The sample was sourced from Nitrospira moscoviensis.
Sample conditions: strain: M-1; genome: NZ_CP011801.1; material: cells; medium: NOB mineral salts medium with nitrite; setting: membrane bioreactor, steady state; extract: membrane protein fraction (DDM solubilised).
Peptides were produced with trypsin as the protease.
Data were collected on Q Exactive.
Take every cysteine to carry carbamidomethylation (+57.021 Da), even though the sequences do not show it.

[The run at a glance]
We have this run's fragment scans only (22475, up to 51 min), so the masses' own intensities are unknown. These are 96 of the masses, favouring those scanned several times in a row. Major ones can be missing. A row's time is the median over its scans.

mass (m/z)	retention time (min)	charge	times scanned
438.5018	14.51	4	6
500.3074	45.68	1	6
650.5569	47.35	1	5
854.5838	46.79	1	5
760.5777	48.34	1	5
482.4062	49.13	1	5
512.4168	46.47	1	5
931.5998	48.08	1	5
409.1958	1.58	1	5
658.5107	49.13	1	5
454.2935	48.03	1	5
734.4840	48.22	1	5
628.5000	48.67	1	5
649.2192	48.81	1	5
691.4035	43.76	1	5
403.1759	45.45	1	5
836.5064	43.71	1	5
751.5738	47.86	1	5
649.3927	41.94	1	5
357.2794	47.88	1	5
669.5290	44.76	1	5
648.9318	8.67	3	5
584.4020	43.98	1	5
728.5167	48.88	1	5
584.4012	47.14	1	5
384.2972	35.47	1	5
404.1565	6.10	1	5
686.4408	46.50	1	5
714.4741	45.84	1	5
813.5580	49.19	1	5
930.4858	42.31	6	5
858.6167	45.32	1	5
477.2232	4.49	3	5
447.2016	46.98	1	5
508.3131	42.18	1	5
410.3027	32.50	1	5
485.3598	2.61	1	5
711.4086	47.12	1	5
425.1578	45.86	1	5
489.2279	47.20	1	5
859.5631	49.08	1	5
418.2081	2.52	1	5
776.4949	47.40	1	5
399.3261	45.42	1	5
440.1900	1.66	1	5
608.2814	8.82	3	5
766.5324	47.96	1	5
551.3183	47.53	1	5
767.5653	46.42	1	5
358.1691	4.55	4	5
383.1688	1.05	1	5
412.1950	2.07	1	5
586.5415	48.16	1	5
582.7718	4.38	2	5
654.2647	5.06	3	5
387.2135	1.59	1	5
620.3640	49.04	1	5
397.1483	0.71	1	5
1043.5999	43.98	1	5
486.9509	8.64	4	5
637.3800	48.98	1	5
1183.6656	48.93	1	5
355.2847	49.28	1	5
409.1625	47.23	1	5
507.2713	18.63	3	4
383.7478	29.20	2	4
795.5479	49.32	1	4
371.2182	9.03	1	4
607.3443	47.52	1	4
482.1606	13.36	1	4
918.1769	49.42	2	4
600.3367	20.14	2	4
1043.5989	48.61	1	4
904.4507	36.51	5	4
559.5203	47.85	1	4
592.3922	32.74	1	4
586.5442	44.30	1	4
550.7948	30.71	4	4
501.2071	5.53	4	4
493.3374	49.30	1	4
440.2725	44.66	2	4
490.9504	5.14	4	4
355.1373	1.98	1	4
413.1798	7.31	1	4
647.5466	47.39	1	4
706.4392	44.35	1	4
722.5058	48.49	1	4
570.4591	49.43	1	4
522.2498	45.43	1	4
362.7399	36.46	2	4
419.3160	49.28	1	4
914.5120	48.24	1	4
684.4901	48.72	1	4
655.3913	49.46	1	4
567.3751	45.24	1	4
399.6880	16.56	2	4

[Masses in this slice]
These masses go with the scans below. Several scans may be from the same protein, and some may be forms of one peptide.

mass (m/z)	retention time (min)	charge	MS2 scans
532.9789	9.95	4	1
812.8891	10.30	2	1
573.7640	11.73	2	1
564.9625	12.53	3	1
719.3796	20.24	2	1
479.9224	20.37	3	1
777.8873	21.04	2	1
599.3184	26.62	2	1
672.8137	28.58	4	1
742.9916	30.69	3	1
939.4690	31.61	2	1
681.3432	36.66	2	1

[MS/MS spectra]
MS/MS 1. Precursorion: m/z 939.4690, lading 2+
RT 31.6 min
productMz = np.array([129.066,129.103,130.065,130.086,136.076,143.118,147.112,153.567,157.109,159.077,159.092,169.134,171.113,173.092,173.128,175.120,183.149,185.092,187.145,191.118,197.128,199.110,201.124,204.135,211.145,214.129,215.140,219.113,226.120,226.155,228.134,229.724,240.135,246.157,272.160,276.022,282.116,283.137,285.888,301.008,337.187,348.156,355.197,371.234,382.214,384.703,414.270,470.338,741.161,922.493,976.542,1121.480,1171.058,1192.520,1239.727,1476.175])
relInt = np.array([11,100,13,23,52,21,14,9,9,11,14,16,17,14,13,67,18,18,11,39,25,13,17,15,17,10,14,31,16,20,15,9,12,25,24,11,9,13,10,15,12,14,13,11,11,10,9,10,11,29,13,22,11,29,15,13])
ID: TGLVTTIAGTWTAEDDAR
Reliability: fairly high
Competing matches: n/a
From: Teneurin NHL domain-containing protein (NITMOv2_3618, A0A0K2GGC8)
Peak labels: y1-H2O at 157.109; b2 at 159.077; immonium W at 159.092; y1 at 175.120; y2 at 246.157; b3 at 272.160; b4 at 371.234; y10 at 1121.480; y11 at 1192.520

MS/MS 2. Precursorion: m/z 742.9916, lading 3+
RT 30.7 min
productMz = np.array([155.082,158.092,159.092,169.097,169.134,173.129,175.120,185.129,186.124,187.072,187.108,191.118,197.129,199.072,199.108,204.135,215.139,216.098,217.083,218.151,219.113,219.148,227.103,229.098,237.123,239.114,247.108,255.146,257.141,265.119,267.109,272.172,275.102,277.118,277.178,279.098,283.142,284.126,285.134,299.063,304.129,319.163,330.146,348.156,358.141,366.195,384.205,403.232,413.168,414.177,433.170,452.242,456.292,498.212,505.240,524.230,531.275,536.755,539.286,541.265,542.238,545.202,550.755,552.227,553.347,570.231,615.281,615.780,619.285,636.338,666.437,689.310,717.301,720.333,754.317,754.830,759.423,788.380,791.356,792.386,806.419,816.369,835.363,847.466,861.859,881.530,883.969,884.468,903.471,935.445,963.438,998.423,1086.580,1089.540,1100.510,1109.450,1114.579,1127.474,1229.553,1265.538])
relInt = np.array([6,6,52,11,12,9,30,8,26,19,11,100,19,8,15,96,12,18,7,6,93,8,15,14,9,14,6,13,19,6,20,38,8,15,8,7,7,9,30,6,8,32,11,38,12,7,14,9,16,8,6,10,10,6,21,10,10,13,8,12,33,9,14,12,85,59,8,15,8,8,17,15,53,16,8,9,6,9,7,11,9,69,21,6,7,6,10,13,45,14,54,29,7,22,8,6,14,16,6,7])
ID: [Gln->pyro-Glu]-QGYTHFVFHEYDTNWDGK
Reliability: high
Competing matches: n/a
From: Vitamin B12-dependent ribonucleotide reductase (nrdJ, A0A0K2GCN6)
Peak labels: immonium W at 159.092; y2-H2O at 186.124; y2-NH3 at 187.108; y2 at 204.135; a3 at 304.129; y3 at 319.163; internal HFV at 384.205; internal FHE at 414.177; b4 at 433.170; y4 at 505.240; internal HFVF at 531.275; b9-NH3^2 at 542.238; internal HEYD at 545.202; b9^2 at 550.755; b5-H2O at 552.227; b5 at 570.231; b10^2 at 615.281; y5 at 619.285; a6 at 689.310; b6 at 717.301; y6 at 720.333; b12^2 at 754.317; a7 at 788.380; b7 at 816.369; y7 at 835.363; b14^2 at 861.859; a8 at 935.445; b8 at 963.438; y8 at 998.423; b9 at 1100.510; y9-H2O at 1109.450; y9 at 1127.474; b10 at 1229.553

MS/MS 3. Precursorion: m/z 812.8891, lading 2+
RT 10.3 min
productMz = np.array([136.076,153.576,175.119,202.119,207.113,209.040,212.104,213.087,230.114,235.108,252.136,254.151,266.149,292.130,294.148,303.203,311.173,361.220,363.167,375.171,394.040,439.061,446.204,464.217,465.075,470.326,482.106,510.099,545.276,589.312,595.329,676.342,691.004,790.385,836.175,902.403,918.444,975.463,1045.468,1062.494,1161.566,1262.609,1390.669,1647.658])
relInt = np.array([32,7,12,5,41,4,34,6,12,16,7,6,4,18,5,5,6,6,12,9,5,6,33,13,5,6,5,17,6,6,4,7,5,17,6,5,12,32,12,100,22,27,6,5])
ID: AYQTVSGQNSNNSVR
Reliability: high
Competing matches: n/a
From: Vitamin B12-dependent ribonucleotide reductase (nrdJ, A0A0K2GCN6)
Peak labels: immonium Y at 136.076; y1 at 175.119; internal QT-CO at 202.119; a2 at 207.113; internal QT-H2O at 212.104; internal QT at 230.114; b2 at 235.108; internal YQ at 292.130; y3 at 361.220; b3 at 363.167; b4-H2O at 446.204; b4 at 464.217; b5-H2O at 545.276; y5 at 589.312; y6 at 676.342; y7 at 790.385; y8 at 918.444; y9 at 975.463; y10-NH3 at 1045.468; y10 at 1062.494; y11 at 1161.566; y12 at 1262.609; y13 at 1390.669

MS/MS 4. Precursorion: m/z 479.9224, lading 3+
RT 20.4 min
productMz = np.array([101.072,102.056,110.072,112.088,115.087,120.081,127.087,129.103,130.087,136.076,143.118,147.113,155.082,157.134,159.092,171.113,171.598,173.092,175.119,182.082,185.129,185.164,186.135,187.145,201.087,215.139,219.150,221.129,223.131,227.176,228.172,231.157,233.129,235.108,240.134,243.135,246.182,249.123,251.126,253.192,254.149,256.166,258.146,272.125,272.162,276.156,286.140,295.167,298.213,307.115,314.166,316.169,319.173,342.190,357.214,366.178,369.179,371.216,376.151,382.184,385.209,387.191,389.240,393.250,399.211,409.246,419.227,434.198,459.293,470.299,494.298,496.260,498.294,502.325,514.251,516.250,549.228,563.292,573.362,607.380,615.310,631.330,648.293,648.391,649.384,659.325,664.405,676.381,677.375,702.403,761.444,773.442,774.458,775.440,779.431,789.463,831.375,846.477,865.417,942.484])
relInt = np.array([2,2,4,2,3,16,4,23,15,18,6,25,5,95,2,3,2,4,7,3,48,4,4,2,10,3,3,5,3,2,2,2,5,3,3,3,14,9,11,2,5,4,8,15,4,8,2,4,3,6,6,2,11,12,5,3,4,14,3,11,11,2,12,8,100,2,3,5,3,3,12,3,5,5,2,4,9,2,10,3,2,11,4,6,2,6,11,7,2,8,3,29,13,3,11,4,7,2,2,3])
ID: RGQGPYDGLTFVK
Reliability: high
Competing matches: n/a
From: Vitamin B12-dependent ribonucleotide reductase (nrdJ, A0A0K2GCN6)
Peak labels: immonium Q at 101.072; immonium R-NH3 at 112.088; immonium F at 120.081; y1-H2O at 129.103; y1-NH3 at 130.087; immonium Y at 136.076; y1 at 147.113; b3^2 at 171.598; a2 at 186.135; y2-H2O at 228.172; y2 at 246.182; internal GLT-H2O at 254.149; internal GLT at 272.162; internal DGL at 286.140; b3 at 342.190; a4 at 371.216; internal PYD at 376.151; b4-NH3 at 382.184; internal DGLT at 387.191; y3 at 393.250; b4 at 399.211; internal GLTF at 419.227; y4 at 494.298; b5 at 496.260; b10-H2O^2 at 514.251; y5 at 607.380; a6 at 631.330; b6 at 659.325; y6 at 664.405; y7 at 779.431; b8 at 831.375

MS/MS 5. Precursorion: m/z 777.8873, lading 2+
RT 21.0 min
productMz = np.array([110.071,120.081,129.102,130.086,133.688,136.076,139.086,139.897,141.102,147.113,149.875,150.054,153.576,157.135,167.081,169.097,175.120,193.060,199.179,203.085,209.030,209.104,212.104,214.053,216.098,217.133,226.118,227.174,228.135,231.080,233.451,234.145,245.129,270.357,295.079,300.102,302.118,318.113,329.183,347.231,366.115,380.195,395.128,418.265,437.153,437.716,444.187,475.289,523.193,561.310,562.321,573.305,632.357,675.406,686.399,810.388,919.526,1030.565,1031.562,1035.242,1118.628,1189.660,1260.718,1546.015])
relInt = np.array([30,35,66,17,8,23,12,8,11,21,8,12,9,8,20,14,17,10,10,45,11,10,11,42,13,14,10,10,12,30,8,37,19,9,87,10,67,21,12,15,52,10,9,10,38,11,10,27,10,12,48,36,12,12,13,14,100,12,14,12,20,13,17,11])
ID: M[Oxidation]M[Oxidation]AAAQPFISGAISK
Reliability: high
Competing matches: n/a
From: Vitamin B12-dependent ribonucleotide reductase (nrdJ, A0A0K2GCN6)
Peak labels: immonium F at 120.081; y1-H2O at 129.102; y1-NH3 at 130.086; y1 at 147.113; internal SGA at 216.098; internal PF-CO at 217.133; internal QP at 226.118; b2-CH4SO at 231.080; y2 at 234.145; internal PF at 245.129; b2 at 295.079; b3-CH4SO at 302.118; internal ISGA at 329.183; y3 at 347.231; b3 at 366.115; y4 at 418.265; b4 at 437.153; y5 at 475.289; y6 at 562.321; internal PFISGA at 573.305; y7 at 675.406; y9 at 919.526; y10-NH3 at 1030.565; y10-NH3 isotope at 1031.562; y11 at 1118.628; y12 at 1189.660

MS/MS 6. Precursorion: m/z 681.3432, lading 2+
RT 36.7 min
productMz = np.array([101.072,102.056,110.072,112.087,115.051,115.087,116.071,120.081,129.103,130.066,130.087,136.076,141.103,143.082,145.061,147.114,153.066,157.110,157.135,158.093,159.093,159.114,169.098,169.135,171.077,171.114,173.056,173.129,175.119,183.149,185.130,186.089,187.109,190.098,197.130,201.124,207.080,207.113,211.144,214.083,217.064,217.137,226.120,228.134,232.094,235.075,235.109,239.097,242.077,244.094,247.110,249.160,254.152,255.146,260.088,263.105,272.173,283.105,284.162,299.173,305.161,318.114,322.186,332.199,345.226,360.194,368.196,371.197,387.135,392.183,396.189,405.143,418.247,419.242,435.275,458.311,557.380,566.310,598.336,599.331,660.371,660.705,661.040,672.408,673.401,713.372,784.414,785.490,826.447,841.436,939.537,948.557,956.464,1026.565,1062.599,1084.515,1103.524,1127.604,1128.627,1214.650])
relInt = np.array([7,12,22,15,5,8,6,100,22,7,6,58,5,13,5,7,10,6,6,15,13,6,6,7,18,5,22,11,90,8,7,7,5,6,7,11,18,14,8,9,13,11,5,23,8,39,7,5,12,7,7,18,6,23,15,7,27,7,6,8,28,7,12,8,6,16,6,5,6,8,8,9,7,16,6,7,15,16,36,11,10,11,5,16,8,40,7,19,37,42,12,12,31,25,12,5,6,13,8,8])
ID: M[Oxidation]STSIIDYIFR
Reliability: high
Competing matches: n/a
From: Vitamin B12-dependent ribonucleotide reductase (nrdJ, A0A0K2GCN6)
Peak labels: immonium R-NH3 at 112.087; immonium F at 120.081; immonium Y at 136.076; y1-H2O at 157.110; y1-NH3 at 158.093; b2-CH4SO at 171.077; internal SI-CO at 173.129; y1 at 175.119; internal SI at 201.124; a2 at 207.080; b2-H2O at 217.064; b2 at 235.075; y2-NH3 at 305.161; b3-H2O at 318.114; y2 at 322.186; internal IDY at 392.183; b4-H2O at 405.143; y3-NH3 at 418.247; y3 at 435.275; y4 at 598.336; y5 at 713.372; y6 at 826.447; y7 at 939.537; y8 at 1026.565; y9 at 1127.604; y10 at 1214.650
Apparently also in the isolation window: DGSFDGAFFFPR [z=2] - b2 at 173.056; b3 at 260.088; y2 at 272.173; y3 at 419.242; y4 at 566.310; y6 at 784.414; y7 at 841.436; y8 at 956.464

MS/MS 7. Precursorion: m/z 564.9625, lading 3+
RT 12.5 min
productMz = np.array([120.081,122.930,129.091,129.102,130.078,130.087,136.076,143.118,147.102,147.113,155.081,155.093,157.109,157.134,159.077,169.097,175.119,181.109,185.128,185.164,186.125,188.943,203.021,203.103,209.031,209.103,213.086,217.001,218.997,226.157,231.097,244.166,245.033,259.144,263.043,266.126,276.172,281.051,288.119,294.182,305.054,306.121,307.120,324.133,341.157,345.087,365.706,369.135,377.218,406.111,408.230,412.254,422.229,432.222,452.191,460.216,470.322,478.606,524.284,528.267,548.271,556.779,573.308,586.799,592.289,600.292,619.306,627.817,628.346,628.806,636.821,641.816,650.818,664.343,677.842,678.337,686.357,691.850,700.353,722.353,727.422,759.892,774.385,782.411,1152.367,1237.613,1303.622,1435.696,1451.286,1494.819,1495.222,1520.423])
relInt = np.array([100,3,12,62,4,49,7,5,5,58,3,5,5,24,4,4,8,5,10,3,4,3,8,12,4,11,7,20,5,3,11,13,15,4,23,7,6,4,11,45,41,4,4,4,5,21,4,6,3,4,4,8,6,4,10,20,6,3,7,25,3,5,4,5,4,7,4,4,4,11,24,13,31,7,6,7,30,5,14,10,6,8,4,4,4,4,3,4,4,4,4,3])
ID: RSSEIRNPDGSTVFK
Reliability: high
Competing matches: n/a
From: Vitamin B12-dependent ribonucleotide reductase (nrdJ, A0A0K2GCN6)
Peak labels: immonium F at 120.081; y1-H2O at 129.102; y1-NH3 at 130.087; y1 at 147.113; y2-H2O at 276.172; y2 at 294.182; b7^2 at 422.229; a4 at 432.222; b4 at 460.216; b9^2 at 528.267; b10-NH3^2 at 548.271; b10^2 at 556.779; b5 at 573.308; b11^2 at 600.292; b12-H2O^2 at 641.816; b12^2 at 650.818; b13^2 at 700.353; y14-H2O^2 at 759.892

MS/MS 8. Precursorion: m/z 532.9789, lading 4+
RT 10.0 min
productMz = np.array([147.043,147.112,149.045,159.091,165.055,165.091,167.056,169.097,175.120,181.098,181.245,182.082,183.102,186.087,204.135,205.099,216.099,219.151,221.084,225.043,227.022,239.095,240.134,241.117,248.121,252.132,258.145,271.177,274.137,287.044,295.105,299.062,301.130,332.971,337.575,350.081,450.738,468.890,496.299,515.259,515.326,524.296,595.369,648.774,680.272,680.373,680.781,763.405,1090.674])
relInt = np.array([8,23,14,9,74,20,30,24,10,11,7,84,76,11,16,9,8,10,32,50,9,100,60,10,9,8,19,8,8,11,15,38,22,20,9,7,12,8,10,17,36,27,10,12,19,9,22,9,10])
ID: unassigned

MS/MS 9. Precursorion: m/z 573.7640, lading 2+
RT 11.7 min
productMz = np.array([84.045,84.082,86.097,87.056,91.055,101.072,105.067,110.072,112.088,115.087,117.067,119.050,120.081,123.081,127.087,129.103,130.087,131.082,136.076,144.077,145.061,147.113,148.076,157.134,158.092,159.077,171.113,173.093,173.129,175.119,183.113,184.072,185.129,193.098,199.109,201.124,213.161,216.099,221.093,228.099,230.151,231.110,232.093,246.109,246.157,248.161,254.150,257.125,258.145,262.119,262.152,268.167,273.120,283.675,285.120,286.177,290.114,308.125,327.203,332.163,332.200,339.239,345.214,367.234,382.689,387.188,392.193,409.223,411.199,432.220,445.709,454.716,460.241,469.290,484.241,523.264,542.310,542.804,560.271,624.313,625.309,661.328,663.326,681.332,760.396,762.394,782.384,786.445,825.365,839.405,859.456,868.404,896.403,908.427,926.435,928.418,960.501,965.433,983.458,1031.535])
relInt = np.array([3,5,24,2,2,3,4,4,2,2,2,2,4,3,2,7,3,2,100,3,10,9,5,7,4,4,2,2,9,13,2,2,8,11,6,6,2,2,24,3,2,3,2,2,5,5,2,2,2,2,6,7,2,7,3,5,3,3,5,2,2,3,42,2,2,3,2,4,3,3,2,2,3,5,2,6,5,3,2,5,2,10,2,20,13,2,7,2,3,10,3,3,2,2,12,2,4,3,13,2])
ID: YGSGTGTNFSR
Reliability: high
Competing matches: n/a
From: Vitamin B12-dependent ribonucleotide reductase (nrdJ, A0A0K2GCN6)
Peak labels: immonium N at 87.056; immonium R-NH3 at 112.088; internal GS-CO at 117.067; immonium F at 120.081; internal GT-CO at 131.082; immonium Y at 136.076; internal GS at 145.061; y1-NH3 at 158.092; internal GT at 159.077; y1 at 175.119; a2 at 193.098; internal TN at 216.099; b2 at 221.093; internal SGT-H2O at 228.099; internal SGT at 246.109; internal NF at 262.119; y2 at 262.152; internal GTN at 273.120; b3-H2O at 290.114; b3 at 308.125; y6-H2O^2 at 332.163; y7-H2O^2 at 382.689; y3-NH3 at 392.193; y3 at 409.223; y8-H2O^2 at 411.199; y9-H2O^2 at 454.716; y4 at 523.264; y5 at 624.313; y6-H2O at 663.326; y6 at 681.332; y7 at 782.384; y8 at 839.405; y9-H2O at 908.427; y9 at 926.435; y10 at 983.458
Apparently also in the isolation window: IATVVTQGEAR [z=2] - b2 at 185.129; y2 at 246.157; b3 at 286.177; y4 at 432.220; y6 at 661.328; y7 at 760.396

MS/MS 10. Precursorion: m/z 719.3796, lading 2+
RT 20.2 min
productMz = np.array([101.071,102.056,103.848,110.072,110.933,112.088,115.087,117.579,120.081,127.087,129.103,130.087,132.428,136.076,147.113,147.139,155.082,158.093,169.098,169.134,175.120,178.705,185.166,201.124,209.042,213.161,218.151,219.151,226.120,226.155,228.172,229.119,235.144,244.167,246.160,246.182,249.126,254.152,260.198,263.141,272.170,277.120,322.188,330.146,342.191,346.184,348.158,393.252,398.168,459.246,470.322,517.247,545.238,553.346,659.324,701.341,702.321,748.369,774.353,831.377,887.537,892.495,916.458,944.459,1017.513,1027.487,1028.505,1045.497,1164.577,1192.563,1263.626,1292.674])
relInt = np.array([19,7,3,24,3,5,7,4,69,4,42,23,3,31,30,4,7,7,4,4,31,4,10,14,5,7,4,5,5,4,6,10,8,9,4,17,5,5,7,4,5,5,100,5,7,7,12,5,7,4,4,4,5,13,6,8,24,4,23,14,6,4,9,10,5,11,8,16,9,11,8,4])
The same neutral mass as scan 4, at another charge and at about the same time. The peaks in common include scan 4's b3, b6, b8, y1, y2 and y3.
ID: RGQGPYDGLTFVK
Reliability: high
Competing matches: n/a
From: Vitamin B12-dependent ribonucleotide reductase (nrdJ, A0A0K2GCN6)
Peak labels: immonium Q at 101.071; immonium R-NH3 at 112.088; immonium F at 120.081; y1-H2O at 129.103; y1-NH3 at 130.087; immonium Y at 136.076; y1 at 147.113; y2-H2O at 228.172; y2 at 246.182; b3 at 342.191; y3 at 393.252; b6 at 659.324; b7 at 774.353; b8 at 831.377; a9 at 916.458; b9 at 944.459; a10 at 1017.513; b10-H2O at 1027.487; b10 at 1045.497; a11 at 1164.577; b11 at 1192.563; y12-H2O at 1263.626

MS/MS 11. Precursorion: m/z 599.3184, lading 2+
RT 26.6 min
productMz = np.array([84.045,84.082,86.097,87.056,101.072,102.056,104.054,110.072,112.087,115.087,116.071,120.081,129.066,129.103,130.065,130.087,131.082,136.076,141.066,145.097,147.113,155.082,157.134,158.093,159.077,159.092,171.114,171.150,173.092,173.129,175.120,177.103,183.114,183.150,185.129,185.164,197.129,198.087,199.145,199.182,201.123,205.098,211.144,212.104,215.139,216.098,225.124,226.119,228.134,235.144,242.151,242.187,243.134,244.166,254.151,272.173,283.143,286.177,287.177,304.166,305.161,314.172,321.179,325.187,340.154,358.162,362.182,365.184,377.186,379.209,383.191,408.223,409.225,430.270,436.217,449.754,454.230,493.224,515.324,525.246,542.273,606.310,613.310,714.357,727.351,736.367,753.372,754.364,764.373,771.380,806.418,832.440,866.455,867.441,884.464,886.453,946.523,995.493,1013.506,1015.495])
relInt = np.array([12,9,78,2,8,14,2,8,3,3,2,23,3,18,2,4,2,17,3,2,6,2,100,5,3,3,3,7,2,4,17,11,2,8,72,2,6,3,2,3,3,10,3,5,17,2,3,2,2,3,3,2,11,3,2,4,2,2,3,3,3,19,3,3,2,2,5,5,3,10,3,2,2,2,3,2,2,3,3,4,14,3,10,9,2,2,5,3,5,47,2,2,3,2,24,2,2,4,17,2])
ID: ALELGTAYGFR
Reliability: high
Competing matches: n/a
From: Vitamin B12-dependent ribonucleotide reductase (nrdJ, A0A0K2GCN6)
Peak labels: immonium E-H2O at 84.045; immonium L/I at 86.097; immonium E at 102.056; immonium R-NH3 at 112.087; immonium F at 120.081; internal GT-CO at 131.082; immonium Y at 136.076; internal GT-H2O at 141.066; internal TA-CO at 145.097; internal TA-H2O at 155.082; a2 at 157.134; y1-NH3 at 158.093; internal GT at 159.077; internal LG at 171.114; internal TA at 173.092; y1 at 175.120; internal GF-CO at 177.103; b2 at 185.129; internal GF at 205.098; internal LE-CO at 215.139; internal LE-H2O at 225.124; internal LE at 243.134; a3 at 286.177; y2-NH3 at 305.161; b3 at 314.172; y3-NH3 at 362.182; y7-H2O^2 at 377.186; y3 at 379.209; y4-NH3 at 525.246; y4 at 542.273; y5 at 613.310; y6 at 714.357; y7-H2O at 753.372; y7 at 771.380; y8-H2O at 866.455; y8-NH3 at 867.441; y8 at 884.464; y9-H2O at 995.493; y9 at 1013.506

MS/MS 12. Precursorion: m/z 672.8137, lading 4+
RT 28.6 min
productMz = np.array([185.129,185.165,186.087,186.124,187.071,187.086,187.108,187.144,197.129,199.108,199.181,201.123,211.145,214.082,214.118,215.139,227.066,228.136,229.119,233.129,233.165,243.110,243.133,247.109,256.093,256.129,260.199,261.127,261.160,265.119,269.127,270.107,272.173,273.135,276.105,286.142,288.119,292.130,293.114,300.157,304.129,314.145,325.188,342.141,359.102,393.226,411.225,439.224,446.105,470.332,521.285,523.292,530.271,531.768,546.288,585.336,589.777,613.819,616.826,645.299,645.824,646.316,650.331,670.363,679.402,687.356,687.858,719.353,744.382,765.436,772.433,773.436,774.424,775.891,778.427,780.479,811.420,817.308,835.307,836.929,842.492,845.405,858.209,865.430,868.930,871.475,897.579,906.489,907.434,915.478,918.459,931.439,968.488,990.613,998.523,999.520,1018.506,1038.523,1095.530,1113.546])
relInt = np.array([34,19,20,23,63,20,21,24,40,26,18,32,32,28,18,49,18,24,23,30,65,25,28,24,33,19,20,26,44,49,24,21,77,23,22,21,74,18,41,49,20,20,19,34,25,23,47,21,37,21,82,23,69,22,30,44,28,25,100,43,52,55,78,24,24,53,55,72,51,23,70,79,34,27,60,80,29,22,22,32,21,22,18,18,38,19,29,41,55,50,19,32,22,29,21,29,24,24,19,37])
ID: TGEYEDGTVGEIFLDM[Oxidation]HKEGAAFR
Reliability: high
Competing matches: n/a
From: Vitamin B12-dependent ribonucleotide reductase (nrdJ, A0A0K2GCN6)
Peak labels: b3-H2O at 270.107; b3 at 288.119; y3 at 393.226; y5 at 521.285; y9^2 at 531.768; y11-CH4SO^2 at 613.819; y11^2 at 645.824; y17^3 at 646.316; y6 at 650.331; y12-CH4SO^2 at 687.356; y12-CH4SO^2 isotope at 687.858; y12^2 at 719.353; y13^2 at 775.891; y7 at 778.427; b8-H2O at 835.307; y15-CH4SO^2 at 836.929; y15^2 at 868.930; y8 at 915.478; y16^2 at 918.459; y9-CH4SO at 998.523; y10-CH4SO at 1113.546

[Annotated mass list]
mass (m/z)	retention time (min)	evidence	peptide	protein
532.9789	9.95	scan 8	no label	-
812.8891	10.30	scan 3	AYQTVSGQNSNNSVR	nrdJ
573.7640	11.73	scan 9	YGSGTGTNFSR	nrdJ
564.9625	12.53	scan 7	RSSEIRNPDGSTVFK	nrdJ
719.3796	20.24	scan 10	RGQGPYDGLTFVK	nrdJ
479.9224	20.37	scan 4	RGQGPYDGLTFVK	nrdJ
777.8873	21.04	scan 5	M[Oxidation]M[Oxidation]AAAQPFISGAISK	nrdJ
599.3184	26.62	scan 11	ALELGTAYGFR	nrdJ
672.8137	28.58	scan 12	TGEYEDGTVGEIFLDM[Oxidation]HKEGAAFR	nrdJ
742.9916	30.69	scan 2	[Gln->pyro-Glu]-QGYTHFVFHEYDTNWDGK	nrdJ
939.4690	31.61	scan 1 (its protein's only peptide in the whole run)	TGLVTTIAGTWTAEDDAR	Teneurin NHL domain-containing protein (A0A0K2GGC8) (rests on one peptide)
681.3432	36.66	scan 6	M[Oxidation]STSIIDYIFR	nrdJ

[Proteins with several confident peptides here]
- Scans 2, 3, 4, 5, 6, 7, 9, 10, 11 and 12: 9 peptides of Vitamin B12-dependent ribonucleotide reductase (nrdJ, A0A0K2GCN6). These scans cover residues 10-37, 211-221, 356-388, 641-651, 853-867, 968-991 and 1037-1047 of its 1176 residues.